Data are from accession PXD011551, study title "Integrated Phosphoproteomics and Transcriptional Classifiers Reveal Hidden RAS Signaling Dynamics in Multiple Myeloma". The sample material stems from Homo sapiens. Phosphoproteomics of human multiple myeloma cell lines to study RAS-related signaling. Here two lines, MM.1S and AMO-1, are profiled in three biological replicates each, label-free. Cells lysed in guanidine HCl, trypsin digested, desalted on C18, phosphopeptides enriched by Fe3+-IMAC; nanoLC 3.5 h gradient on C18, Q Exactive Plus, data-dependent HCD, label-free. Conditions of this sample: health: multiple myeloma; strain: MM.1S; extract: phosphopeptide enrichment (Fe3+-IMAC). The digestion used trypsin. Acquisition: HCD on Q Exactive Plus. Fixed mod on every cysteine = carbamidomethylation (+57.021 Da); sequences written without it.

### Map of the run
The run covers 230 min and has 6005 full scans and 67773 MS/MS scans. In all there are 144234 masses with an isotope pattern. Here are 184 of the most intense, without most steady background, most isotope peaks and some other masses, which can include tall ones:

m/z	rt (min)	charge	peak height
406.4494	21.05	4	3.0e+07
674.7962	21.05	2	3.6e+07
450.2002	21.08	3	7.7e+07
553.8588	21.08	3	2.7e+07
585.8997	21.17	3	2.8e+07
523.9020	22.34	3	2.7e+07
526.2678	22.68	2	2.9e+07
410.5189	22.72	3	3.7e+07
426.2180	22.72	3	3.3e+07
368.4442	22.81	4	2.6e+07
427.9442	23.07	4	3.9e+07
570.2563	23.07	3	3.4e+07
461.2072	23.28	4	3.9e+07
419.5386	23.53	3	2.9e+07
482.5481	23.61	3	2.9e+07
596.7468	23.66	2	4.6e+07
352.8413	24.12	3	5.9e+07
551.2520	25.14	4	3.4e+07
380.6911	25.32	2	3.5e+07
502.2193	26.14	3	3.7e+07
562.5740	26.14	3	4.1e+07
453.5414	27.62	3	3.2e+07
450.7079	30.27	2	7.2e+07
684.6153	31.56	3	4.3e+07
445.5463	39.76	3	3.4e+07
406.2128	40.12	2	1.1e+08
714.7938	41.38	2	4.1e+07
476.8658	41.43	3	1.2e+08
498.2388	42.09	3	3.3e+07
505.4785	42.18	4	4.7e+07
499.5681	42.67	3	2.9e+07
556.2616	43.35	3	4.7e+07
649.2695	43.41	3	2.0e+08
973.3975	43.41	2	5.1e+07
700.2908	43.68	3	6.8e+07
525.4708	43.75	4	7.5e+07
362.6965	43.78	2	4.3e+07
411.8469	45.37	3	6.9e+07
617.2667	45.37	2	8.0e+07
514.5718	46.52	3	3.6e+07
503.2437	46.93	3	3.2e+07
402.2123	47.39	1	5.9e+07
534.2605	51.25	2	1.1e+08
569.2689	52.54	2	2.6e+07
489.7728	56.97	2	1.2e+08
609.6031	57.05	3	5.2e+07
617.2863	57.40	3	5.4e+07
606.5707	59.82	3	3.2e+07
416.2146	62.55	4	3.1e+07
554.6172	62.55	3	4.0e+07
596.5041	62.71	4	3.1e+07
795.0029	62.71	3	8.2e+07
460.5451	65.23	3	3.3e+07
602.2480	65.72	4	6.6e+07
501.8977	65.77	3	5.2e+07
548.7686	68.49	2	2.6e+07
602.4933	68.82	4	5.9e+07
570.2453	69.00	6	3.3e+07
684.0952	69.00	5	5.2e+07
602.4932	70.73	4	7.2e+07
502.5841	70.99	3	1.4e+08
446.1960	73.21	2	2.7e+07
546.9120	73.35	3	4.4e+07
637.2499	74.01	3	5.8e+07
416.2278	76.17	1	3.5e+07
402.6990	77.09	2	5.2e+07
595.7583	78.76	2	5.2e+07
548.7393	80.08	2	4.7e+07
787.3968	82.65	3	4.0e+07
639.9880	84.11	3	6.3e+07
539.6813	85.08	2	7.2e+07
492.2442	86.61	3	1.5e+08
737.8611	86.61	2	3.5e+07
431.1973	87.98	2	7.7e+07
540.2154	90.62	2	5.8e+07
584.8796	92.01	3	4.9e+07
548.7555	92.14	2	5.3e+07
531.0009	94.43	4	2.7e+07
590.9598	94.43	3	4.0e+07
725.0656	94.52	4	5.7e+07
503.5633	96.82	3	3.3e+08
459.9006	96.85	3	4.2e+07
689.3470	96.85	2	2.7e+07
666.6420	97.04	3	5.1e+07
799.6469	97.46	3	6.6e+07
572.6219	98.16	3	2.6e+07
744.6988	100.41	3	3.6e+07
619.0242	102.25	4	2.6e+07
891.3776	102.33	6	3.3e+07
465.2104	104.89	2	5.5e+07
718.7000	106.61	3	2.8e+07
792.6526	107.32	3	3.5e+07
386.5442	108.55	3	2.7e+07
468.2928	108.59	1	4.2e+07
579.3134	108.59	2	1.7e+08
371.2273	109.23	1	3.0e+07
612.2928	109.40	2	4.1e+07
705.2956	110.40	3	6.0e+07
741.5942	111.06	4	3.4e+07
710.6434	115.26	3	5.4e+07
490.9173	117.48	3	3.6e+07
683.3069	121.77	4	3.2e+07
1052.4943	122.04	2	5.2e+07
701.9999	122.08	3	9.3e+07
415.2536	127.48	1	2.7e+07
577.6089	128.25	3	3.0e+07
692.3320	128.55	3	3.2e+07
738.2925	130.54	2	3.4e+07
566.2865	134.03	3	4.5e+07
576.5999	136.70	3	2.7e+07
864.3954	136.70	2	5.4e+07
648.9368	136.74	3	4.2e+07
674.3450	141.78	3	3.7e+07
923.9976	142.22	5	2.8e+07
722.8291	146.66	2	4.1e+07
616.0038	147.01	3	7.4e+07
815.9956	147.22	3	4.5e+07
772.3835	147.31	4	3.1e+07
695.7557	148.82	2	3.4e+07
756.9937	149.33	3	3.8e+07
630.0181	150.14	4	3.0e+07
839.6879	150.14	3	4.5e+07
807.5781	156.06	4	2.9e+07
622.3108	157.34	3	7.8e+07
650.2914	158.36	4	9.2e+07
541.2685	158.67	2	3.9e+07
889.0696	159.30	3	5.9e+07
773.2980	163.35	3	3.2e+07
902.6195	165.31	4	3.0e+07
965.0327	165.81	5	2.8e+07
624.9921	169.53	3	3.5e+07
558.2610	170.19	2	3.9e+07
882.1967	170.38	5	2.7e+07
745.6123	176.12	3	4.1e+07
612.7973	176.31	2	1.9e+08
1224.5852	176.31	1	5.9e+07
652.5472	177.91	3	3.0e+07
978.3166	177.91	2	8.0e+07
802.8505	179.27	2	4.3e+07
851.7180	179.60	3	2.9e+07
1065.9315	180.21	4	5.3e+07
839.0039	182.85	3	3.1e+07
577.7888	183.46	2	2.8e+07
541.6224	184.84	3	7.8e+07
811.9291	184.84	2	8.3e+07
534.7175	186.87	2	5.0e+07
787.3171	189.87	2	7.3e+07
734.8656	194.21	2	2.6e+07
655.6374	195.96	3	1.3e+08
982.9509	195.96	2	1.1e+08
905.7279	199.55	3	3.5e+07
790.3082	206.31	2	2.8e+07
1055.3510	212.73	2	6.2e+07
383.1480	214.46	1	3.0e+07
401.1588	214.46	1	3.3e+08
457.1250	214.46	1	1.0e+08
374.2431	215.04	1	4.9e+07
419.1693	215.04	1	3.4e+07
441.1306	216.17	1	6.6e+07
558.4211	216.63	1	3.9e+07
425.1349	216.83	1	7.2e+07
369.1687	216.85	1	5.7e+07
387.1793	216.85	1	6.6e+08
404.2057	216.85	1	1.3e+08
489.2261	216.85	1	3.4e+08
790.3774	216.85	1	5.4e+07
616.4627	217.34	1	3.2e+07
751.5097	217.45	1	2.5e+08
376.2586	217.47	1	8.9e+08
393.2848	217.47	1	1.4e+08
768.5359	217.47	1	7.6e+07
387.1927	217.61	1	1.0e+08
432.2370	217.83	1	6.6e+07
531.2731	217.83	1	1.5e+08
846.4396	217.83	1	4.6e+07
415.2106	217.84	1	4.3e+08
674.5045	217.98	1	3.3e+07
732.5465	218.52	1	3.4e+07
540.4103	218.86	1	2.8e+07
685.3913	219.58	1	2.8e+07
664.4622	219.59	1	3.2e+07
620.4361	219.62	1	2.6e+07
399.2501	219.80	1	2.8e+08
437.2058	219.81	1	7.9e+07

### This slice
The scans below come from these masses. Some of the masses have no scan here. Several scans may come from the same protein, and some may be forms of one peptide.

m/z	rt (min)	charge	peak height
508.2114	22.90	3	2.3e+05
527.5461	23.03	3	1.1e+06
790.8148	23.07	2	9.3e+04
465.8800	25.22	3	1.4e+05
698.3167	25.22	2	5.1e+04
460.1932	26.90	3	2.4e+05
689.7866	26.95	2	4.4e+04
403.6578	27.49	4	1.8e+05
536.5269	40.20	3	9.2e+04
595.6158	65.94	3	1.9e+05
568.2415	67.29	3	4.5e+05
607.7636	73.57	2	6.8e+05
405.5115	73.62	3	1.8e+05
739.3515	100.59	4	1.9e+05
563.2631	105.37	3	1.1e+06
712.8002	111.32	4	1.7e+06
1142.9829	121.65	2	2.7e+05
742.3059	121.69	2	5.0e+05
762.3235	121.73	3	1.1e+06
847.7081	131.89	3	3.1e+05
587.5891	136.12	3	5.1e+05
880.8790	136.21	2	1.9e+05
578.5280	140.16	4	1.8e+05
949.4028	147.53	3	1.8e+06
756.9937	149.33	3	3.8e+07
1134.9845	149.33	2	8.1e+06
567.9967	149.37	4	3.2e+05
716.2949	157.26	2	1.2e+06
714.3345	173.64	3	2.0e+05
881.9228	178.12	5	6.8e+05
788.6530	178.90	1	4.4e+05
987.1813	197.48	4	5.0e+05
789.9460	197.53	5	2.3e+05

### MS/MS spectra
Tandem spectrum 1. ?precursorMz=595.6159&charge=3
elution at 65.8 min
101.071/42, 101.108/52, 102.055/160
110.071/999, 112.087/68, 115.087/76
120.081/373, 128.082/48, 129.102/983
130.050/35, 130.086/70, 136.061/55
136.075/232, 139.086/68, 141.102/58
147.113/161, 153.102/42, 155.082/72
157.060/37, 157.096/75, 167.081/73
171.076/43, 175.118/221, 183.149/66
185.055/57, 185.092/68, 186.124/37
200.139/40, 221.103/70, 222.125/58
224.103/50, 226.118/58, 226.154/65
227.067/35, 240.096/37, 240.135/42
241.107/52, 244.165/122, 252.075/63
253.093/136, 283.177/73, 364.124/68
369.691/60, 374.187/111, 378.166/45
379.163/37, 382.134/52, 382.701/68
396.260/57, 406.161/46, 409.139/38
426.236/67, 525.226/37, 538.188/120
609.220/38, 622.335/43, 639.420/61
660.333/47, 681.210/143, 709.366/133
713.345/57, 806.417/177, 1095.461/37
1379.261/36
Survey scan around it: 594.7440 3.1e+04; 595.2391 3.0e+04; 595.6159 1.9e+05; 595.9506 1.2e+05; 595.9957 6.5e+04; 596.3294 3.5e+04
Peak assignments:
  147.113 y1 +K
  622.335 y6
  709.366 y7 +S
  806.417 y8 +P
  406.161 b7^2
  129.102 y1-H2O
  130.086 y1-NH3
  240.135 b2-H2O
  713.345 b7-H3PO4
  101.108 a1
  102.055 imm(E)
Candidate: KEVDATS[Phospho]PAPSTSSTVK
Assignment confidence: likely, 75%
Other contenders: KEVDAT[Phospho]SPAPSTSSTVK [long shot, 15%]
Localization is not certain.
Source protein: Gamma-interferon-inducible protein 16 (IFI16, Q16666)

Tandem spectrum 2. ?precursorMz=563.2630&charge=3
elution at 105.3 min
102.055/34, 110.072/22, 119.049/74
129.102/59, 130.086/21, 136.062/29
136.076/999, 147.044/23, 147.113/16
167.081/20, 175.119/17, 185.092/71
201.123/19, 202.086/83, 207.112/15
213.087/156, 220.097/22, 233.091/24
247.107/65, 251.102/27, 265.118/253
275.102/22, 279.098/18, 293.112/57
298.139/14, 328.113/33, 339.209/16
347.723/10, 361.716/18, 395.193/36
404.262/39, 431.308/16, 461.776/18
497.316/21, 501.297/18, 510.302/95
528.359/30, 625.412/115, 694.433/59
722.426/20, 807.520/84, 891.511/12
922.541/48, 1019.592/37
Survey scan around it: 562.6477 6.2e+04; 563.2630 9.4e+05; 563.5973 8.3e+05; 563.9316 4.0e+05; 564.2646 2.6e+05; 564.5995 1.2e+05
Peak assignments:
  147.113 y1 +K
  431.308 y3 +RK
  528.359 y4 +P
  625.412 y5 +P
  293.112 b2 +YE
  129.102 y1-H2O
  130.086 y1-NH3
  694.433 y6-H3PO4
  347.723 y6-H3PO4^2
  807.520 y7-H3PO4
  404.262 y7-H3PO4^2
  922.541 y8-H3PO4
  461.776 y8-H3PO4^2
  1019.592 y9-H3PO4
  510.302 y9-H3PO4^2
  275.102 b2-H2O
  265.118 a2
  185.092 DP-CO internal
  213.087 DP internal
  251.102 YD-CO internal
  279.098 YD internal
  328.113 DPD internal
  102.055 imm(E)
  136.076 imm(Y)
Candidate: YEYDPDIS[Phospho]PPRKK
Assignment confidence: near certain, 99%
Other contenders: none in contention
Source protein: BUD13 homolog (BUD13, Q9BRD0)

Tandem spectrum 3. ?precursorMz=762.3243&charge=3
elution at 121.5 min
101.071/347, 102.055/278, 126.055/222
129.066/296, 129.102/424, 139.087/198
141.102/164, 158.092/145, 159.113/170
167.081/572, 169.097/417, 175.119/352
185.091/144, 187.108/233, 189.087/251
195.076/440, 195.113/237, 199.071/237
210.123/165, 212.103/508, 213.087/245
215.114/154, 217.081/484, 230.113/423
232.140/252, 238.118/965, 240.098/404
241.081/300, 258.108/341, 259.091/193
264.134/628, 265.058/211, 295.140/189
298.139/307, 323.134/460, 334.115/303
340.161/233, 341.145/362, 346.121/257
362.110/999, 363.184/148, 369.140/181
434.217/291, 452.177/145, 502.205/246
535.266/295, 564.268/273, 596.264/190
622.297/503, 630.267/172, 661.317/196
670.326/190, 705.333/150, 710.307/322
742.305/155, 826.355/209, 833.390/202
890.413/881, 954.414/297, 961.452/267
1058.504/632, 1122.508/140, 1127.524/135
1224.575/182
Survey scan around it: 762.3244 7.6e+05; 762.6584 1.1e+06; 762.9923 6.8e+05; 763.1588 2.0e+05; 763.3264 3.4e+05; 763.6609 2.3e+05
Peak assignments:
  175.119 y1 +R
  232.140 y2 +G
  363.184 y3 +M
  434.217 y4 +A
  535.266 y5 +T
  622.297 y6 +S
  826.355 y8 +GM[Oxidation]
  954.414 y10 +GA
  1122.508 y12 +PA
  742.305 y15^2 +PPS[Phospho]
  187.108 b2 +VS
  158.092 y1-NH3
  215.114 y2-NH3
  705.333 y7-CH4SO
  833.390 y9-CH4SO
  890.413 y10-CH4SO
  961.452 y11-CH4SO
  1058.504 y12-CH4SO
  596.264 y13-H3PO4^2
  710.307 y15-CH4SO^2
  169.097 b2-H2O
  298.139 b3-H2O
  159.113 a2
  362.110 PPS[Phospho] internal
  101.071 imm(Q)
  102.055 imm(E)
Candidate: VSEEQTQPPS[Phospho]PAGAGM[Oxidation]STAMGR
Assignment confidence: near certain, 98%
Other contenders: none in contention
Source protein: Gamma-interferon-inducible protein 16 (IFI16, Q16666)

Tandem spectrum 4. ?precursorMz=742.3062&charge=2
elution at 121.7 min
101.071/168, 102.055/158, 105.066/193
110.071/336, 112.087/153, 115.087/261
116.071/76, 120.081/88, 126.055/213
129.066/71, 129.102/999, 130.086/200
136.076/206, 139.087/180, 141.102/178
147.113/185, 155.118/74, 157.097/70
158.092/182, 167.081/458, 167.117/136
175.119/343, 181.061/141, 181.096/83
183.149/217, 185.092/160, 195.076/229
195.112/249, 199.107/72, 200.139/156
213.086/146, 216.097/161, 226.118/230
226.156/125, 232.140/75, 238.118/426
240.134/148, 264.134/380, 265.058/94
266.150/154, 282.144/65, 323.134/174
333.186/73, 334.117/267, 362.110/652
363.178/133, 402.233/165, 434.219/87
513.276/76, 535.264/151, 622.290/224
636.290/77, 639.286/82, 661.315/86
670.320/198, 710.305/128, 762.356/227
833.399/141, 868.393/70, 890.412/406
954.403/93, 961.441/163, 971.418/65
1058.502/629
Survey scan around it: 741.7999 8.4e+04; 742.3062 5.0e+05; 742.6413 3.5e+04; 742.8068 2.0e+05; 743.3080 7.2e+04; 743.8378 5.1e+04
Relative to scan 3, this peptide measures about 801.35 Da lighter. Shared peaks include scan 3's y1, y2, y3, y4, y5, y6 and y10.
Peak assignments:
  175.119 y1 +R
  232.140 y2 +G
  363.178 y3 +M
  434.219 y4 +A
  535.264 y5 +T
  622.290 y6 +S
  954.403 y10
  195.112 b2 +PP
  362.110 b3 +S[Phospho]
  158.092 y1-NH3
  762.356 y8-CH4SO
  890.412 y10-CH4SO
  1058.502 y12-CH4SO
  264.134 b3-H3PO4
  167.117 a2
  334.117 a3
  710.305 p-CH4SO^2
  226.118 PAG internal
  112.087 imm(R-NH3)
Candidate: PPS[Phospho]PAGAGM[Oxidation]STAMGR
Assignment confidence: near certain, 99%
Other contenders: none in contention
Source protein: Gamma-interferon-inducible protein 16 (IFI16, Q16666)

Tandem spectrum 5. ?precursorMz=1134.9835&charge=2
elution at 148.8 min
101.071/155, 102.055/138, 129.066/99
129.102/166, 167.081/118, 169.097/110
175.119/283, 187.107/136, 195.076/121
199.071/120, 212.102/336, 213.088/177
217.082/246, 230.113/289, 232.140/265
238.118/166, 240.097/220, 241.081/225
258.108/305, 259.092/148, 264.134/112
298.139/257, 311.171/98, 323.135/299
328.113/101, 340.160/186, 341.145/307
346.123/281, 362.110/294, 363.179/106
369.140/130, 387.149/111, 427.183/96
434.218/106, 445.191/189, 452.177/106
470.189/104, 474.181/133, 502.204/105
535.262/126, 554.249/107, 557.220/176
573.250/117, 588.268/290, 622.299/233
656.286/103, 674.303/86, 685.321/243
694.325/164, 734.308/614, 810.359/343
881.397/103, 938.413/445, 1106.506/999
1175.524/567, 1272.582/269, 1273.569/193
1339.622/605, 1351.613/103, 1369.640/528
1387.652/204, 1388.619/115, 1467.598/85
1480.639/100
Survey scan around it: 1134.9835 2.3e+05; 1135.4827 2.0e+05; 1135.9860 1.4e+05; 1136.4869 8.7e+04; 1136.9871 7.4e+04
Compared with scan 3, the neutral mass is about 16.00 Da lighter. Shared peaks include scan 3's b2, y1, y2, y3, y4, y5 and y6. Moved by the same mass, divided by the ion's charge: that scan's y8 to 810.359, y10 to 938.413, y12 to 1106.506, y15^2 to 734.308.
Peak assignments:
  175.119 y1 +R
  232.140 y2 +G
  363.179 y3 +M
  434.218 y4 +A
  535.262 y5 +T
  622.299 y6 +S
  810.359 y8 +GM
  881.397 y9 +A
  938.413 y10 +G
  1106.506 y12 +PA
  1467.598 y15 +PPS[Phospho]
  734.308 y15^2
  187.107 b2 +VS
  445.191 b4 +EE
  573.250 b5 +Q
  674.303 b6 +T
  1175.524 y13-H3PO4
  588.268 y13-H3PO4^2
  1272.582 y14-H3PO4
  1369.640 y15-H3PO4
  685.321 y15-H3PO4^2
  169.097 b2-H2O
  298.139 b3-H2O
  427.183 b4-H2O
  656.286 b6-H2O
  129.066 AG internal
  199.071 SE-H2O internal
  212.102 QT-H2O internal
  217.082 SE internal
  230.113 QT internal
  240.097 EQ-H2O internal
  241.081 EE-H2O internal
  258.108 EQ internal
  259.092 EE internal
  328.113 SEE-H2O internal
  346.123 SEE internal
  362.110 PPS[Phospho] internal
  369.140 EEQ-H2O internal
  387.149 EEQ internal
  474.181 SEEQ internal
  101.071 imm(Q)
  102.055 imm(E)
Candidate: VSEEQTQPPS[Phospho]PAGAGMSTAMGR
Assignment confidence: near certain, 99%
Other contenders: none in contention
Source protein: Gamma-interferon-inducible protein 16 (IFI16, Q16666)

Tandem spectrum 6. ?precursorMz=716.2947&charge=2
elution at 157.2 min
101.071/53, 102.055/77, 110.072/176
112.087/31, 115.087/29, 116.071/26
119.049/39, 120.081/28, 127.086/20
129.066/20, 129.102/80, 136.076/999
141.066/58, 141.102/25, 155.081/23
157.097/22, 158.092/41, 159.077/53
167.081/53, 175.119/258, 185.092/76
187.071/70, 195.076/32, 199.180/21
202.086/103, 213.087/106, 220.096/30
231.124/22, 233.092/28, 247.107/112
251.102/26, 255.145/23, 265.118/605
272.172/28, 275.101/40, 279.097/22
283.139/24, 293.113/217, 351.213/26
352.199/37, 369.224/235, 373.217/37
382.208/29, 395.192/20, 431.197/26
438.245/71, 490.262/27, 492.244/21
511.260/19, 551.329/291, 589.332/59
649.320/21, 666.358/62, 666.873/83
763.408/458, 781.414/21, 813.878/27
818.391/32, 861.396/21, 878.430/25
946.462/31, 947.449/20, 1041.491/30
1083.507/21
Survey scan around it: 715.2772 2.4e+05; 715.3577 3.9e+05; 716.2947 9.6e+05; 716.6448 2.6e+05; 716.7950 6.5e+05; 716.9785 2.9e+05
Compared with scan 2, the neutral mass is about 256.19 Da lighter. Shared peaks include scan 2's b2. Moved by the same mass: scan 2's y3 to 175.119 (y1 here), y4 to 272.172 (y2 here), y5 to 369.224 (y3 here).
Peak assignments:
  175.119 y1 +R
  272.172 y2 +P
  369.224 y3 +P
  431.197 y7^2
  293.113 b2 +YE
  158.092 y1-NH3
  255.145 y2-NH3
  351.213 y3-H2O
  352.199 y3-NH3
  438.245 y4-H3PO4
  551.329 y5-H3PO4
  666.358 y6-H3PO4
  763.408 y7-H3PO4
  382.208 y7-H3PO4^2
  878.430 y8-H3PO4
  1041.491 y9-H3PO4
  275.101 b2-H2O
  265.118 a2
  185.092 DP-CO internal
  213.087 DP internal
  251.102 YD-CO internal
  279.097 YD internal
  102.055 imm(E)
  112.087 imm(R-NH3)
  136.076 imm(Y)
Candidate: YEYDPDIS[Phospho]PPR
Assignment confidence: near certain, 98%
Other contenders: none in contention
Source protein: BUD13 homolog (BUD13, Q9BRD0)

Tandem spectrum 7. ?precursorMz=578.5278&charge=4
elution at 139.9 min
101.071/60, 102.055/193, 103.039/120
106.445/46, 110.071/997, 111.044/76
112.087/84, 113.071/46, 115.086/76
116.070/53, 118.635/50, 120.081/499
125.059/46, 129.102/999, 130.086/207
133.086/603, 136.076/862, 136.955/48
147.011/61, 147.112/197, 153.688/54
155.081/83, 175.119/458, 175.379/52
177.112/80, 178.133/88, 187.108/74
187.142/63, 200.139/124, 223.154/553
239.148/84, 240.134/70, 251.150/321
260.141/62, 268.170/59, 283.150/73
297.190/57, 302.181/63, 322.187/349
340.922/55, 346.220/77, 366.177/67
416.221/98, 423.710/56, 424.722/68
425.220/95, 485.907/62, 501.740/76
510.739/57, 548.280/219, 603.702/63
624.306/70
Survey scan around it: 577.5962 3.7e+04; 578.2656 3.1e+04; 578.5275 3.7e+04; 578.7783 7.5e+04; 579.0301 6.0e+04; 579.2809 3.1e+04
Peak assignments:
  175.119 y1 +R
  322.187 y2 +F
  548.280 y4 +PE
  424.722 y7^2 +GRS
  510.739 y9^2 +GD
  624.306 y11^2 +NI
  251.150 b2 +HI
  501.740 y9-H2O^2
  346.220 b3-H2O
  302.181 b5-H2O^2
  223.154 a2
  102.055 imm(E)
  110.071 imm(H)
  112.087 imm(R-NH3)
  120.081 imm(F)
  136.076 imm(Y)
Candidate: HIIKEY[Phospho]AENIGDGRSPEFR
Assignment confidence: very likely, 90%
Other contenders: none in contention
Source protein: Beta-catenin-like protein 1 (CTNNBL1, Q8WYA6)

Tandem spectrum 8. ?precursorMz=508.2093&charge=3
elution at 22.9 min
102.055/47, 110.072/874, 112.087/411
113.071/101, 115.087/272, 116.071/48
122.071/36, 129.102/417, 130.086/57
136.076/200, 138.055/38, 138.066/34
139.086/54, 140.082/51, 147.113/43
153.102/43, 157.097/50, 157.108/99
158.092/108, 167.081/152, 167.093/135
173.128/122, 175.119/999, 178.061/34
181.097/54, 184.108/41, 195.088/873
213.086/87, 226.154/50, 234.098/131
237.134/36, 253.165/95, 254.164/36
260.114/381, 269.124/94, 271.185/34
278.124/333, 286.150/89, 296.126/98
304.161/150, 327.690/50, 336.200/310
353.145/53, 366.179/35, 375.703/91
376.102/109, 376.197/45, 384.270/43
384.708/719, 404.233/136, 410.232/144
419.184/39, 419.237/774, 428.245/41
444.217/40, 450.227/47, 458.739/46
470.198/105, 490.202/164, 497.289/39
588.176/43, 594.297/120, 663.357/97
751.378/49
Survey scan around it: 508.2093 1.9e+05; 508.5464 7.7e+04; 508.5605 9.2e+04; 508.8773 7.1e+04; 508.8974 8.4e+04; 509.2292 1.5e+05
Peak assignments:
  175.119 y1 +R
  336.200 y5^2
  195.088 b2 +HG
  376.102 b3 +T[Phospho]
  588.176 b5 +PD
  157.108 y1-H2O
  158.092 y1-NH3
  327.690 y5-NH3^2
  419.237 y7-H3PO4^2
  278.124 b3-H3PO4
  490.202 b5-H3PO4
  167.093 a2
  213.086 PD internal
  110.072 imm(H)
  112.087 imm(R-NH3)
Candidate: HGT[Phospho]PDPS[Phospho]PRKDR
Assignment confidence: toss-up, 40%
Other contenders: none in contention
Source protein: BUD13 homolog (BUD13, Q9BRD0), if the peptide is right

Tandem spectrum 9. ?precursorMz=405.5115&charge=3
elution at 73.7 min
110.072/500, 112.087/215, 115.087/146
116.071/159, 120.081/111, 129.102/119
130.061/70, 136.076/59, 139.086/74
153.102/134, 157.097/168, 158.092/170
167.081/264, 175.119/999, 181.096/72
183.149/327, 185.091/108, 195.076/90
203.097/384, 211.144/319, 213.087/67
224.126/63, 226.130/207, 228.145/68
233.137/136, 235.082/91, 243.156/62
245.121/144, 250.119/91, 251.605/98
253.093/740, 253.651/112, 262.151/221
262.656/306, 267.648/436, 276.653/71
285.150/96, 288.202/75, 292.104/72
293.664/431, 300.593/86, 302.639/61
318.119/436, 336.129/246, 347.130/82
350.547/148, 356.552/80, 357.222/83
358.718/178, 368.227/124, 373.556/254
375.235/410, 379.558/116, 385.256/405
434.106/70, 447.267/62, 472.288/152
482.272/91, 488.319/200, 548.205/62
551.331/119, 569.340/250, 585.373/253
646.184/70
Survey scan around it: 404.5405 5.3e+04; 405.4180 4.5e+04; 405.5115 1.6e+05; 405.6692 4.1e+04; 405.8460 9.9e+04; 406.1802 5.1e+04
Peak assignments:
  175.119 y1 +R
  288.202 y2 +L
  385.256 y3 +P
  472.288 y4 +S
  569.340 y5 +P
  253.093 b2 +HD
  434.106 b3 +T[Phospho]
  646.184 b5 +PD
  158.092 y1-NH3
  368.227 y3-NH3
  551.331 y5-H2O
  235.082 b2-H2O
  336.129 b3-H3PO4
  548.205 b5-H3PO4
  110.072 imm(H)
  112.087 imm(R-NH3)
Candidate: HDT[Phospho]PDPSPLR
Assignment confidence: near certain, 99%
Other contenders: none in contention
Source protein: BUD13 homolog (BUD13, Q9BRD0)

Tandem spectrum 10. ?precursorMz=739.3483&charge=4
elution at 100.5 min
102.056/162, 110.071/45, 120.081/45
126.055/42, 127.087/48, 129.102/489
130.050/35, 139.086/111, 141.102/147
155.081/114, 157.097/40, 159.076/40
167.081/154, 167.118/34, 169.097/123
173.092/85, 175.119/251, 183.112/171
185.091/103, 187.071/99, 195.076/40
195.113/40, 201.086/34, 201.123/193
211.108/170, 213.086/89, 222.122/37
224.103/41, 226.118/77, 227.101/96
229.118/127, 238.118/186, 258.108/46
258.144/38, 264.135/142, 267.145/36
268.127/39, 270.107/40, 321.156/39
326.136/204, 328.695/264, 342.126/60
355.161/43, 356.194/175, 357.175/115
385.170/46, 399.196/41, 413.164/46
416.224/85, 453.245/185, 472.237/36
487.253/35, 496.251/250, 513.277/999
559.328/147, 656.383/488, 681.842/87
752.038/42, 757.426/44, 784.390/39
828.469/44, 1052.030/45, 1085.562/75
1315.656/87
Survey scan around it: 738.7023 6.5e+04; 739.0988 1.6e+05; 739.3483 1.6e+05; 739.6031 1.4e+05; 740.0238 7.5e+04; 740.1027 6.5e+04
Peak assignments:
  175.119 y1 +R
  559.328 y5
  656.383 y6 +P
  328.695 y6^2
  757.426 y7 +T
  828.469 y8 +A
  1085.562 y11 +GAE
  1315.656 y13 +TE
  1052.030 y21^2
  229.118 b2 +EV
  211.108 b2-H2O
  326.136 b3-H2O
  102.056 a1
  201.123 a2
  226.118 PGA internal
  258.108 EGA internal
  357.175 APST internal
Candidate: EVDATS[Phospho]PAPSTSSTVKTEGAEATPGAQKR with an M+1 precursor
Assignment confidence: likely, 75%
Other contenders: EVDAT[Phospho]SPAPSTSSTVKTEGAEATPGAQKR with an M+1 precursor [long shot, 10%]
Localization is not certain.
Source protein: Gamma-interferon-inducible protein 16 (IFI16, Q16666)

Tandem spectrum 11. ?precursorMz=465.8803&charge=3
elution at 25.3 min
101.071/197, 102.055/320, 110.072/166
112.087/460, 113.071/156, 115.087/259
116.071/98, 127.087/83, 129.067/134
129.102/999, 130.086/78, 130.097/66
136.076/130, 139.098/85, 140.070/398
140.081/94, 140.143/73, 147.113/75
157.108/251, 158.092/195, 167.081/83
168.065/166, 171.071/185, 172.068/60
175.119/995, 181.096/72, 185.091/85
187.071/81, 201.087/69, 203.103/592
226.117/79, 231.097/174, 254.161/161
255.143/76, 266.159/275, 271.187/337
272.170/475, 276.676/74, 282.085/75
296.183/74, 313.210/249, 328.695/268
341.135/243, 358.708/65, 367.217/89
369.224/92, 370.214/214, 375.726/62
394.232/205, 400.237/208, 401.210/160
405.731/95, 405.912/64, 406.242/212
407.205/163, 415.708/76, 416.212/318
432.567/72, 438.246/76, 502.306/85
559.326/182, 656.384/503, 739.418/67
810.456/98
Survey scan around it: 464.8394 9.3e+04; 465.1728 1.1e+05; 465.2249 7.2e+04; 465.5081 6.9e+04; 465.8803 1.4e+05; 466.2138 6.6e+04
Peak assignments:
  175.119 y1 +R
  502.306 y4 +AQK
  559.326 y5 +G
  656.384 y6 +P
  328.695 y6^2
  231.097 b2 +TE
  157.108 y1-H2O
  158.092 y1-NH3
  739.418 y7-H3PO4
  370.214 y7-H3PO4^2
  810.456 y8-H3PO4
  405.731 y8-H3PO4^2
  203.103 a2
  226.117 PGA internal
  101.071 imm(Q)
  102.055 imm(E)
  112.087 imm(R-NH3)
Candidate: TEGAEAT[Phospho]PGAQKR
Assignment confidence: near certain, 99%
Other contenders: none in contention
Source protein: Gamma-interferon-inducible protein 16 (IFI16, Q16666)

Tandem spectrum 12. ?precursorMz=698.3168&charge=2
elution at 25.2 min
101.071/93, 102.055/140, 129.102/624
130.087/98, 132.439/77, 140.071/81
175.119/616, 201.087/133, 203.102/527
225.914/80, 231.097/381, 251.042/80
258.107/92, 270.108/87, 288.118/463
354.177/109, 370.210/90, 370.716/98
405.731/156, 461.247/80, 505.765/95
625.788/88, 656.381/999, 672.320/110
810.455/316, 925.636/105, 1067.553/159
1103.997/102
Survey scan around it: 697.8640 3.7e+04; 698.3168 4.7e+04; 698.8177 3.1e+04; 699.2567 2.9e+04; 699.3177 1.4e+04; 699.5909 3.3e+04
Same neutral mass as scan 11, in a different charge state and at about the same time. Recurring here: that scan's b2, y1 and y6.
Peak assignments:
  175.119 y1 +R
  656.381 y6
  231.097 b2 +TE
  288.118 b3 +G
  370.210 y7-H3PO4^2
  810.455 y8-H3PO4
  405.731 y8-H3PO4^2
  505.765 y10-H3PO4^2
  1067.553 y11-H3PO4
  270.108 b3-H2O
  203.102 a2
  201.087 AE internal
  258.107 EGA internal
  354.177 PGAQ internal
  101.071 imm(Q)
  102.055 imm(E)
Candidate: TEGAEAT[Phospho]PGAQKR
Assignment confidence: near certain, 99%
Other contenders: none in contention
Source protein: Gamma-interferon-inducible protein 16 (IFI16, Q16666)

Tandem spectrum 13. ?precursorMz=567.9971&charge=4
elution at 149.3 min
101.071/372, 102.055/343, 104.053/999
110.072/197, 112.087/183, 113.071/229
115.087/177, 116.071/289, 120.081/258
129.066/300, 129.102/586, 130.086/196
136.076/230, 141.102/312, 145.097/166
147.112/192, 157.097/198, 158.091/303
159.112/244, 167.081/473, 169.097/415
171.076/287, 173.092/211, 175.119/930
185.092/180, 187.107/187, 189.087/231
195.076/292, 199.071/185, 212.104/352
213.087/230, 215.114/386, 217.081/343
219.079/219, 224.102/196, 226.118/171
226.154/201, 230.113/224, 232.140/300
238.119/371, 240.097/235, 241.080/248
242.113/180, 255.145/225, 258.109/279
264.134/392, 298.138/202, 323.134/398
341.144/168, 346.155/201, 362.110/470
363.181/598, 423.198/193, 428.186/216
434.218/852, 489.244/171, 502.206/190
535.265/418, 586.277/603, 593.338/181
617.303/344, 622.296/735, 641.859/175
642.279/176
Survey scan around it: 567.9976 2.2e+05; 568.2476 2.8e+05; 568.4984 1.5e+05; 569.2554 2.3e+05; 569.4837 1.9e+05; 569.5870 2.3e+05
Same neutral mass as scan 5, at another charge and at about the same time. Shared peaks include scan 5's b2, y1, y2, y3, y4, y5 and y6.
Peak assignments:
  175.119 y1 +R
  232.140 y2 +G
  363.181 y3 +M
  434.218 y4 +A
  535.265 y5 +T
  622.296 y6 +S
  187.107 b2 +VS
  158.091 y1-NH3
  215.114 y2-NH3
  346.155 y3-NH3
  169.097 b2-H2O
  298.138 b3-H2O
  159.112 a2
  226.118 PAG internal
  362.110 PPS[Phospho] internal
  101.071 imm(Q)
  102.055 imm(E)
  104.053 imm(M)
  112.087 imm(R-NH3)
Candidate: VSEEQTQPPS[Phospho]PAGAGMSTAMGR
Assignment confidence: likely, 65%
Other contenders: VSEEQT[Phospho]QPPSPAGAGMSTAMGR [long shot, 15%]; VS[Phospho]EEQTQPPSPAGAGMSTAMGR [long shot, 5%]
Localization is not certain.
Source protein: Gamma-interferon-inducible protein 16 (IFI16, Q16666)

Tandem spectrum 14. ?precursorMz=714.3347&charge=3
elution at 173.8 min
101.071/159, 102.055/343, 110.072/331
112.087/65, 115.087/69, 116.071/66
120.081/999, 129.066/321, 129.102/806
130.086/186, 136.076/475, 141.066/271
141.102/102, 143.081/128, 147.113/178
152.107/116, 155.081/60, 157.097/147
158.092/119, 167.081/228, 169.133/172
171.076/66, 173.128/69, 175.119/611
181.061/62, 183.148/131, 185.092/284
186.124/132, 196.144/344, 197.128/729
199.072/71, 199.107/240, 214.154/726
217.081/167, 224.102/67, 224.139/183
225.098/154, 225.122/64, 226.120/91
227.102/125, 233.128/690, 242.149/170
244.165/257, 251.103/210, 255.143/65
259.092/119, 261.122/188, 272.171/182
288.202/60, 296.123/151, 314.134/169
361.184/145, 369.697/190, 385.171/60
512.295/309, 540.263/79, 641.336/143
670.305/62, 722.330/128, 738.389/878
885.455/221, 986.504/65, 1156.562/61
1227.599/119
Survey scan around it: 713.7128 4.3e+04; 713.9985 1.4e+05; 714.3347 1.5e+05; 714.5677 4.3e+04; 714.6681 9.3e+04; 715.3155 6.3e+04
Peak assignments:
  175.119 y1 +R
  288.202 y2 +L
  512.295 y4 +SH
  641.336 y5 +E
  738.389 y6 +P
  369.697 y6^2
  885.455 y7 +F
  986.504 y8 +T
  242.149 b2 +QL
  158.092 y1-NH3
  361.184 y6-NH3^2
  1227.599 y11-H3PO4
  224.139 b2-H2O
  225.122 b2-NH3
  101.071 a1
  214.154 a2
  157.097 PS-CO internal
  167.081 PS-H2O internal
  185.092 PS internal
  199.072 SE-H2O internal
  199.107 PE-CO internal
  217.081 SE internal
  225.098 SH internal
  227.102 PE internal
  233.128 PY-CO internal
  261.122 PY internal
  296.123 PSE-H2O internal
  314.134 PSE internal
  385.171 PSEA internal
  102.055 imm(E)
  110.072 imm(H)
  112.087 imm(R-NH3)
  120.081 imm(F)
  136.076 imm(Y)
Candidate: QLPYPSEAS[Phospho]TTFPESHLR with an M+1 precursor
Assignment confidence: toss-up, 50%
Other contenders: QLPYPSEAST[Phospho]TFPESHLR with an M+1 precursor [long shot, 35%]; QLPYPS[Phospho]EASTTFPESHLR with an M+1 precursor [long shot, 10%]
Localization is not certain.
Source protein: Gamma-interferon-inducible protein 16 (IFI16, Q16666)

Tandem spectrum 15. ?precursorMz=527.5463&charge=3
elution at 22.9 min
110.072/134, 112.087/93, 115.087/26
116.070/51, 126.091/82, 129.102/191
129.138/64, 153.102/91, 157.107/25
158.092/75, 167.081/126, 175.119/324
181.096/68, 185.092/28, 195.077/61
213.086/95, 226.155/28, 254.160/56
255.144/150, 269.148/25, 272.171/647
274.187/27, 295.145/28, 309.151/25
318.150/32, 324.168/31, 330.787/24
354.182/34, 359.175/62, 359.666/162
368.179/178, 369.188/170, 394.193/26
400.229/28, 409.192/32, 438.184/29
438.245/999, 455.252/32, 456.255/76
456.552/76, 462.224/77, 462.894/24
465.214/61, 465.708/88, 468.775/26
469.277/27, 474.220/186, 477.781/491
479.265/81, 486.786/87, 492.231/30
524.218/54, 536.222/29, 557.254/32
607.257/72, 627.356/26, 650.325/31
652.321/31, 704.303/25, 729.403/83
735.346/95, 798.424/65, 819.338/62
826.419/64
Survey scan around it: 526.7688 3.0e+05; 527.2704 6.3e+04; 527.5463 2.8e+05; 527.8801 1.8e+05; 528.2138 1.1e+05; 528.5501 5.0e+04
Peak assignments:
  175.119 y1 +R
  272.171 y2 +P
  536.222 y4 +PS[Phospho]
  400.229 b3 +KDR
  269.148 b4^2 +H
  652.321 b5 +D
  157.107 y1-H2O
  158.092 y1-NH3
  254.160 y2-H2O
  255.144 y2-NH3
  438.245 y4-H3PO4
  650.325 y6-H3PO4
  318.150 b5-NH3^2
  735.346 b6-H3PO4
  368.179 b6-H3PO4^2
  474.220 b8-H3PO4^2
  185.092 PD-CO internal
  213.086 PD internal
  409.192 DRH internal
  524.218 DRHD internal
  110.072 imm(H)
  112.087 imm(R-NH3)
Candidate: KDRHDT[Phospho]PDPS[Phospho]PR
Assignment confidence: near certain, 99%
Other contenders: none in contention
Source protein: BUD13 homolog (BUD13, Q9BRD0)

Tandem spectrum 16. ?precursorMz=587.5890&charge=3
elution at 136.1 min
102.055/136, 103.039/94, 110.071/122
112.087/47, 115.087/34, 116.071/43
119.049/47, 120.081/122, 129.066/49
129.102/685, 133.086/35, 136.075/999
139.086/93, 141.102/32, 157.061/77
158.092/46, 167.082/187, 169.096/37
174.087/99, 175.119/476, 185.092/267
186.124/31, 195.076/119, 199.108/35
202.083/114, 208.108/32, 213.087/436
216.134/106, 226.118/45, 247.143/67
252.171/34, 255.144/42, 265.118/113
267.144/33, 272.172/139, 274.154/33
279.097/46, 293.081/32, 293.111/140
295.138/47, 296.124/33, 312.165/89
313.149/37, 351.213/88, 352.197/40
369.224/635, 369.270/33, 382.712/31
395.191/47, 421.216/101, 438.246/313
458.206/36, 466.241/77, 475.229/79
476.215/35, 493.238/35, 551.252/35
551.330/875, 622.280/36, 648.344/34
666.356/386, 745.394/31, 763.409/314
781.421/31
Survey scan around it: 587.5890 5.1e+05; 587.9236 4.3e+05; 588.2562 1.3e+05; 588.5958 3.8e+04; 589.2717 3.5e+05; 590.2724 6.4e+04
Against scan 6, this peptide measures about 329.17 Da heavier. Recurring here: scan 6's y1, y2 and y3. Shifted by that mass: scan 6's b2 to 622.280 (b5 here).
Peak assignments:
  175.119 y1 +R
  272.172 y2 +P
  369.224 y3 +P
  202.083 b2 +NS
  493.238 b4 +KY
  622.280 b5 +E
  158.092 y1-NH3
  255.144 y2-NH3
  351.213 y3-H2O
  352.197 y3-NH3
  438.246 y4-H3PO4
  551.330 y5-H3PO4
  666.356 y6-H3PO4
  763.409 y7-H3PO4
  312.165 b3-H2O
  313.149 b3-NH3
  475.229 b4-H2O
  476.215 b4-NH3
  174.087 a2
  185.092 DP-CO internal
  213.087 DP internal
  216.134 SK internal
  265.118 YE-CO internal
  279.097 YD internal
  293.111 YE internal
  102.055 imm(E)
  112.087 imm(R-NH3)
  136.075 imm(Y)
Candidate: NSKYEYDPDIS[Phospho]PPR
Assignment confidence: near certain, 99%
Other contenders: none in contention
Source protein: BUD13 homolog (BUD13, Q9BRD0)

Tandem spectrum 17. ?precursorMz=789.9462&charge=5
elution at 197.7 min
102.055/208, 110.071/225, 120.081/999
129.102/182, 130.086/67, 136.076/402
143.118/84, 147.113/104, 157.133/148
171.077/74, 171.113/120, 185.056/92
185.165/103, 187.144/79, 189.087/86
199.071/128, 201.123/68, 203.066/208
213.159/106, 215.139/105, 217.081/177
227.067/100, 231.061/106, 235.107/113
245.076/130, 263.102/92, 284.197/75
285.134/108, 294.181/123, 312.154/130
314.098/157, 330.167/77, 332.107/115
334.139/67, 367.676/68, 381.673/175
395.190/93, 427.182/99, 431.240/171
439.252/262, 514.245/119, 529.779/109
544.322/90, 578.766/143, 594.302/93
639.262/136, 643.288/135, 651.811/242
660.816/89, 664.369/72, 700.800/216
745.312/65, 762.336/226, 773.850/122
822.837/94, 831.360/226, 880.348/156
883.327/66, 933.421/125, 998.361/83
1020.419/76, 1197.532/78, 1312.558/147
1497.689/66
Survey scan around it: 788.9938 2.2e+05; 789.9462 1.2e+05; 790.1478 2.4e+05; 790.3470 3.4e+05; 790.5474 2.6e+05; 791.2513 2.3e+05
Peak assignments:
  147.113 y1 +K
  294.181 y2 +F
  431.240 y3 +H
  544.322 y4 +L
  933.421 y7 +NCD
  1197.532 y9 +TY
  1312.558 y10 +D
  762.336 b6
  381.673 b6^2
  514.245 b9^2 +PPA
  578.766 b10^2 +E
  643.288 b11^2 +E
  700.800 b12^2 +D
  822.837 b14^2 +ED
  880.348 b15^2 +D
  129.102 y1-H2O
  130.086 y1-NH3
  439.252 b4-H3PO4
  664.369 b6-H3PO4
  745.312 b6-NH3
  529.779 b10-H3PO4^2
  594.302 b11-H3PO4^2
  651.811 b12-H3PO4^2
  773.850 b14-H3PO4^2
  831.360 b15-H3PO4^2
  143.118 VA-CO internal
  171.113 VA internal
  185.165 LV-CO internal
  187.144 TL-CO internal
  189.087 DT-CO internal
  199.071 DT-H2O internal
  203.066 DD-CO internal
  213.159 LV internal
  215.139 TL internal
  217.081 DT internal
  227.067 ED-H2O internal
  231.061 DD internal
  235.107 DF-CO internal
  245.076 ED internal
  263.102 DF internal
  284.197 LVA internal
  285.134 HF internal
  312.154 DTL-H2O internal
  314.098 DDT-H2O internal
  330.167 DTL internal
  332.107 DDT internal
  395.190 PPAE internal
  427.182 PAEE internal
  639.262 PPAEED internal
  102.055 imm(E)
  110.071 imm(H)
  120.081 imm(F)
  136.076 imm(Y)
Candidate: RGRS[Phospho]PQPPAEEDEDDFDDTLVAIDTYNCDLHFK
Assignment confidence: very likely, 90%
Other contenders: none in contention
Source protein: Heterogeneous nuclear ribonucleoprotein U-like protein 1 (HNRNPUL1, Q9BUJ2)

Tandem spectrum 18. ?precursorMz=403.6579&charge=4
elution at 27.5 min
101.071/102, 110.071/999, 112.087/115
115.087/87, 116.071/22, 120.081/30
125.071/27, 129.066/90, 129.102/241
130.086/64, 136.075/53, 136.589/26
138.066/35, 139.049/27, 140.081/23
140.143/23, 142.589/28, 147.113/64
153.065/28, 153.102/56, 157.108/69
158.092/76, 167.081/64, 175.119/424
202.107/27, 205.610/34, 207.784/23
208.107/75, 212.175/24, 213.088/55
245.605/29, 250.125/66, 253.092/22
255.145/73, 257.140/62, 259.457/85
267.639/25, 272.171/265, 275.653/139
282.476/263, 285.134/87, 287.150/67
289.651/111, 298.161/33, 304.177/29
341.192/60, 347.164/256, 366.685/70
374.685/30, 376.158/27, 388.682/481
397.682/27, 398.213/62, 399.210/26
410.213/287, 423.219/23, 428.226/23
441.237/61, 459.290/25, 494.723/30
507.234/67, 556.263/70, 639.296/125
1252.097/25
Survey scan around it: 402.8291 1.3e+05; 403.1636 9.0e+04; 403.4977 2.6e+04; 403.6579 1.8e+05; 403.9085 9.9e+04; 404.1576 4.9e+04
Peak assignments:
  175.119 y1 +R
  272.171 y2 +P
  136.589 y2^2
  285.134 b2 +HF
  441.237 b3 +R
  289.651 b4^2 +H
  347.164 b5^2 +D
  157.108 y1-H2O
  158.092 y1-NH3
  255.145 y2-NH3
  341.192 y3-H3PO4
  428.226 y4-H3PO4
  388.682 b6-H3PO4^2
  494.723 b8-H3PO4^2
  257.140 a2
  213.088 PD internal
  253.092 HD internal
  304.177 FR internal
  556.263 FRHD internal
  110.071 imm(H)
  112.087 imm(R-NH3)
  120.081 imm(F)
Candidate: HFRHDT[Phospho]PDSS[Phospho]PR
Assignment confidence: likely, 80%
Other contenders: HFRHDT[Phospho]PDS[Phospho]SPR [long shot, 15%]
Localization is not certain.
Source protein: BUD13 homolog (BUD13, Q9BRD0)

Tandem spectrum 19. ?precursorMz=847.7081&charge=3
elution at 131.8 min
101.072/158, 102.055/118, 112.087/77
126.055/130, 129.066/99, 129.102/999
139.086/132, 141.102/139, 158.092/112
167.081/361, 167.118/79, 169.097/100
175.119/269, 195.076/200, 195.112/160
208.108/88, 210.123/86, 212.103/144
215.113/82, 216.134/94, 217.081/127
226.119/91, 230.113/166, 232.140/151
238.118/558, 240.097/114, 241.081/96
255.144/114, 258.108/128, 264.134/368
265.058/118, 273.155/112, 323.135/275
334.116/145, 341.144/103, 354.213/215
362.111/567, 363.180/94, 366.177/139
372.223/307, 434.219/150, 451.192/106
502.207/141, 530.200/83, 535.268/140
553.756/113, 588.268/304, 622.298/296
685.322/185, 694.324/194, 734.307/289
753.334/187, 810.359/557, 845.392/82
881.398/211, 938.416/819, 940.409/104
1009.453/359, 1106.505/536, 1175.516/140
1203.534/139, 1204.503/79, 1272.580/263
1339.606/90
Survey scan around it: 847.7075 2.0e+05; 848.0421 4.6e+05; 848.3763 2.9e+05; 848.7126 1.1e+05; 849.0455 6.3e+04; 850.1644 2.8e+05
Relative to scan 5, this peptide measures about 272.15 Da heavier. The peaks in common include that scan's y4, y5, y6, y8, y9, y10, y12 and y15^2. Shifted by that mass: that scan's b5 to 845.392 (b8 here).
Peak assignments:
  175.119 y1 +R
  232.140 y2 +G
  363.180 y3 +M
  434.219 y4 +A
  535.268 y5 +T
  622.298 y6 +S
  753.334 y7 +M
  810.359 y8 +G
  881.398 y9 +A
  938.416 y10 +G
  1009.453 y11 +A
  1106.505 y12 +P
  553.756 y12^2
  734.307 y15^2 +PPS[Phospho]
  273.155 b3 +GSK
  372.223 b4 +V
  845.392 b8
  158.092 y1-NH3
  215.113 y2-NH3
  1175.516 y13-H3PO4
  588.268 y13-H3PO4^2
  1272.580 y14-H3PO4
  685.322 y15-H3PO4^2
  255.144 b3-H2O
  354.213 b4-H2O
  129.066 AG internal
  141.102 PA-CO internal
  167.118 PP-CO internal
  169.097 PA internal
  195.112 PP internal
  212.103 QT-H2O internal
  216.134 SK internal
  217.081 SE internal
  226.119 QP internal
  230.113 QT internal
  240.097 EQ-H2O internal
  258.108 EQ internal
  265.058 PS[Phospho] internal
  362.111 PPS[Phospho] internal
  530.200 PPS[Phospho]PA internal
  101.072 imm(Q)
  102.055 imm(E)
  112.087 imm(R-NH3)
Candidate: GSKVSEEQTQPPS[Phospho]PAGAGMSTAMGR
Assignment confidence: very likely, 95%
Other contenders: none in contention
Source protein: Gamma-interferon-inducible protein 16 (IFI16, Q16666)

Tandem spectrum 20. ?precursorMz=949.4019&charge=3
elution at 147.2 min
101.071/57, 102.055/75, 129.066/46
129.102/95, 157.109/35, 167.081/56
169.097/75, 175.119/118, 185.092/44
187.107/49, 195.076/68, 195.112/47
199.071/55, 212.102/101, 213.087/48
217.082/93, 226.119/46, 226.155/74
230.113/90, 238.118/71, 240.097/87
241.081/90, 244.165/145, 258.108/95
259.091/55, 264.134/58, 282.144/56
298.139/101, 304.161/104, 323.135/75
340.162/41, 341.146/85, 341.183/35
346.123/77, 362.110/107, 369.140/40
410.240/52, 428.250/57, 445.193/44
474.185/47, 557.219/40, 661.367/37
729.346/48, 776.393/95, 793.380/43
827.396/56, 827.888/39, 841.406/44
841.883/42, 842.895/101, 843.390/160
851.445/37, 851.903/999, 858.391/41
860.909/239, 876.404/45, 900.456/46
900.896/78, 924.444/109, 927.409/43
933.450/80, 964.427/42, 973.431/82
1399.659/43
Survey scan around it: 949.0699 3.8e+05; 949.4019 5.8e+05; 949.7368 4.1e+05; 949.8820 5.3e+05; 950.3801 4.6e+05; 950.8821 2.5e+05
Peak assignments:
  244.165 y2 +PK
  428.250 y4 +PS
  187.107 b2 +VS
  445.193 b4 +EE
  129.102 y1-H2O
  226.155 y2-H2O
  410.240 y4-H2O
  973.431 y20-H3PO4^2
  169.097 b2-H2O
  298.139 b3-H2O
  101.071 imm(Q)
  102.055 imm(E)
Candidate: VSEEQTQPPS[Phospho]PAGAGMSTAMGRS[Phospho]PSPK with an M+1 precursor
Assignment confidence: long shot, 25%
Other contenders: VSEEQT[Phospho]QPPSPAGAGMSTAMGRS[Phospho]PSPK with an M+1 precursor [long shot, 10%]
Localization is not certain.
Source protein: Gamma-interferon-inducible protein 16 (IFI16, Q16666), if the peptide is right

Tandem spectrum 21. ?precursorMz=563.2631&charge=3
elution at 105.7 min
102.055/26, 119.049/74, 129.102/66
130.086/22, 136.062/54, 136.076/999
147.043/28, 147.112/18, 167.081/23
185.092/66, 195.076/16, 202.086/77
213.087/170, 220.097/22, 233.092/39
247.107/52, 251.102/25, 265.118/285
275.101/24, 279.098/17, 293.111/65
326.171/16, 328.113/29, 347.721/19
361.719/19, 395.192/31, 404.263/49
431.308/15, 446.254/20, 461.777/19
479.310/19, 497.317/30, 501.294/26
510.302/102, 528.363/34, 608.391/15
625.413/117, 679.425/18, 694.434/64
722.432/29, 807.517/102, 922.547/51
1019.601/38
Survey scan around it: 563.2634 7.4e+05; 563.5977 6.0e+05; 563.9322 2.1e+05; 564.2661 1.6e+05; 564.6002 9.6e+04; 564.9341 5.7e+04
Same precursor as scan 2 and at about the same time. The peaks in common include scan 2's b2, y1, y3, y4 and y5.
Peak assignments:
  147.112 y1 +K
  431.308 y3 +RK
  528.363 y4 +P
  625.413 y5 +P
  293.111 b2 +YE
  129.102 y1-H2O
  130.086 y1-NH3
  608.391 y5-NH3
  694.434 y6-H3PO4
  347.721 y6-H3PO4^2
  807.517 y7-H3PO4
  404.263 y7-H3PO4^2
  922.547 y8-H3PO4
  461.777 y8-H3PO4^2
  1019.601 y9-H3PO4
  510.302 y9-H3PO4^2
  275.101 b2-H2O
  265.118 a2
  185.092 DP-CO internal
  213.087 DP internal
  251.102 YD-CO internal
  279.098 YD internal
  326.171 PDI internal
  328.113 DPD internal
  479.310 PPRK internal
  102.055 imm(E)
  136.076 imm(Y)
Candidate: YEYDPDIS[Phospho]PPRKK
Assignment confidence: near certain, 99%
Other contenders: none in contention
Source protein: BUD13 homolog (BUD13, Q9BRD0)

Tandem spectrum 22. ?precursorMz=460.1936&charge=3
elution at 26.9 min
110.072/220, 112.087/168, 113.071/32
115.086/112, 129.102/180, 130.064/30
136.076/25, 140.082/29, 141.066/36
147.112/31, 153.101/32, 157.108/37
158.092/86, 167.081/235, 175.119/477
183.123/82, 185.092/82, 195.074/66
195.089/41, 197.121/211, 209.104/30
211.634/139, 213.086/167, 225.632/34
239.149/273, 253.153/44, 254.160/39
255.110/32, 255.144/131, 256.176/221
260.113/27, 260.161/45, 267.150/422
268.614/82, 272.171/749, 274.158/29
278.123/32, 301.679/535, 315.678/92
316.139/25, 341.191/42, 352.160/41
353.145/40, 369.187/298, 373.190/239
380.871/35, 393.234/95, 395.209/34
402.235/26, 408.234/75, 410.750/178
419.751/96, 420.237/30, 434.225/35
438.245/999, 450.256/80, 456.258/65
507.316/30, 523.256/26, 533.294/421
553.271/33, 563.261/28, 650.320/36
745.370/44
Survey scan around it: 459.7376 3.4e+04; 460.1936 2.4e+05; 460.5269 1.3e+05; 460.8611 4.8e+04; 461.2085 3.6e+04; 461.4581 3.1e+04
Peak assignments:
  175.119 y1 +R
  272.171 y2 +P
  268.614 y4^2 +PS[Phospho]
  256.176 b2 +VR
  393.234 b3 +H
  197.121 b3^2
  450.256 b4 +G
  225.632 b4^2
  316.139 b5^2 +T[Phospho]
  157.108 y1-H2O
  158.092 y1-NH3
  254.160 y2-H2O
  255.144 y2-NH3
  341.191 y3-H3PO4
  438.245 y4-H3PO4
  553.271 y5-H3PO4
  650.320 y6-H3PO4
  239.149 b2-NH3
  533.294 b5-H3PO4
  267.150 b5-H3PO4^2
  315.678 b6-H3PO4^2
  745.370 b7-H3PO4
  373.190 b7-H3PO4^2
  185.092 PD-CO internal
  195.089 HG internal
  213.086 PD internal
  110.072 imm(H)
  112.087 imm(R-NH3)
Candidate: VRHGT[Phospho]PDPS[Phospho]PR
Assignment confidence: near certain, 99%
Other contenders: none in contention
Source protein: BUD13 homolog (BUD13, Q9BRD0)

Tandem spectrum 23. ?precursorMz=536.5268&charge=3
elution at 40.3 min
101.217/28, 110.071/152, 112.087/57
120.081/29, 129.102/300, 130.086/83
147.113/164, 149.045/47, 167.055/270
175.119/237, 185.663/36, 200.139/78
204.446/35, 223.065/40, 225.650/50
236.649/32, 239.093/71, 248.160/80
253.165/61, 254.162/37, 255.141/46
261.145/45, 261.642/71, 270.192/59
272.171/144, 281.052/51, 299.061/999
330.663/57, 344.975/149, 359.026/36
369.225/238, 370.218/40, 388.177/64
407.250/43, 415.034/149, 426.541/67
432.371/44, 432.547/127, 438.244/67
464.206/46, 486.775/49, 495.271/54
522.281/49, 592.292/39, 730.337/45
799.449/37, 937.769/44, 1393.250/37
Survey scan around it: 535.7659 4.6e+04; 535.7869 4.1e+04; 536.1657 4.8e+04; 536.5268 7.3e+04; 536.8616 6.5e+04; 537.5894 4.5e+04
Peak assignments:
  175.119 y1 +R
  272.171 y2 +P
  369.225 y3 +P
  270.192 b2 +IR
  407.250 b3 +H
  522.281 b4 +D
  261.642 b4^2
  254.162 y2-H2O
  438.244 y4-H3PO4
  253.165 b2-NH3
  110.071 imm(H)
  112.087 imm(R-NH3)
Candidate: IRHDS[Phospho]S[Phospho]DTS[Phospho]PPR
Assignment confidence: toss-up, 40%
Other contenders: IRHDSS[Phospho]DT[Phospho]S[Phospho]PPR [long shot, 35%]; IRHDS[Phospho]SDT[Phospho]S[Phospho]PPR [long shot, 20%]
Localization is not certain.
Source protein: BUD13 homolog (BUD13, Q9BRD0)

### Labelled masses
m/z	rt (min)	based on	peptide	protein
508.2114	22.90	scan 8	HGT[Phospho]PDPS[Phospho]PRKDR (only a guess)	BUD13, if the peptide is right
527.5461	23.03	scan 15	KDRHDT[Phospho]PDPS[Phospho]PR	BUD13
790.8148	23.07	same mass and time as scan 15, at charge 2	KDRHDT[Phospho]PDPS[Phospho]PR	BUD13
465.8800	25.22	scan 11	TEGAEAT[Phospho]PGAQKR	IFI16
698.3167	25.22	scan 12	TEGAEAT[Phospho]PGAQKR	IFI16
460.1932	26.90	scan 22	VRHGT[Phospho]PDPS[Phospho]PR	BUD13
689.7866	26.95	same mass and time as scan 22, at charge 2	VRHGT[Phospho]PDPS[Phospho]PR	BUD13
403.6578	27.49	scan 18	HFRHDT[Phospho]PDSS[Phospho]PR (site uncertain)	BUD13
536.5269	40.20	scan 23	IRHDS[Phospho]S[Phospho]DTS[Phospho]PPR (site uncertain)	BUD13
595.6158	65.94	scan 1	KEVDATS[Phospho]PAPSTSSTVK (site uncertain)	IFI16
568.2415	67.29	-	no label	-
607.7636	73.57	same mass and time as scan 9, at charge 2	HDT[Phospho]PDPSPLR	BUD13
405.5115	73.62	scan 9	HDT[Phospho]PDPSPLR	BUD13
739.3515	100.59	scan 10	EVDATS[Phospho]PAPSTSSTVKTEGAEATPGAQKR with an M+1 precursor (site uncertain)	IFI16
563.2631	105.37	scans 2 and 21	YEYDPDIS[Phospho]PPRKK	BUD13
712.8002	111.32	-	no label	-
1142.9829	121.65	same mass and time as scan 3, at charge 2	VSEEQTQPPS[Phospho]PAGAGM[Oxidation]STAMGR	IFI16
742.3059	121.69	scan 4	PPS[Phospho]PAGAGM[Oxidation]STAMGR	IFI16
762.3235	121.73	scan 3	VSEEQTQPPS[Phospho]PAGAGM[Oxidation]STAMGR	IFI16
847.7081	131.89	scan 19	GSKVSEEQTQPPS[Phospho]PAGAGMSTAMGR	IFI16
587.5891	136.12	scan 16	NSKYEYDPDIS[Phospho]PPR	BUD13
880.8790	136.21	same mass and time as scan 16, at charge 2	NSKYEYDPDIS[Phospho]PPR	BUD13
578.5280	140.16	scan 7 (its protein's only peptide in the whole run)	HIIKEY[Phospho]AENIGDGRSPEFR	CTNNBL1 (rests on one peptide)
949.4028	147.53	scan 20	VSEEQTQPPS[Phospho]PAGAGMSTAMGRS[Phospho]PSPK with an M+1 precursor (only a guess)	IFI16, if the peptide is right
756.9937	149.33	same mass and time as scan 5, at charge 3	VSEEQTQPPS[Phospho]PAGAGMSTAMGR	IFI16
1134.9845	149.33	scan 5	VSEEQTQPPS[Phospho]PAGAGMSTAMGR	IFI16
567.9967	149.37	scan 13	VSEEQTQPPS[Phospho]PAGAGMSTAMGR (site uncertain)	IFI16
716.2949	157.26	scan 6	YEYDPDIS[Phospho]PPR	BUD13
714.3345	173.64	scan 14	QLPYPSEAS[Phospho]TTFPESHLR with an M+1 precursor (site uncertain)	IFI16
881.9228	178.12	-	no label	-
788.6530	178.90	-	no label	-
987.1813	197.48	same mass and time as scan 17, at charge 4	RGRS[Phospho]PQPPAEEDEDDFDDTLVAIDTYNCDLHFK	HNRNPUL1
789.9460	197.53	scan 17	RGRS[Phospho]PQPPAEEDEDDFDDTLVAIDTYNCDLHFK	HNRNPUL1

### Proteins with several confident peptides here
- Scans 1, 3, 4, 5, 10, 11, 12, 13, 14 and 19: 7 peptides of Gamma-interferon-inducible protein 16 (IFI16, Q16666). These scans cover residues 100-129, 141-165 and 410-427 of its 785 residues. Scan 20 may belong here too.
- Scans 2, 6, 9, 15, 16, 18, 21, 22 and 23: 8 peptides of BUD13 homolog (BUD13, Q9BRD0). These scans cover residues 118-129, 131-153, 157-166, 180-191 and 315-330 of its 619 residues. Scan 8 may belong here too.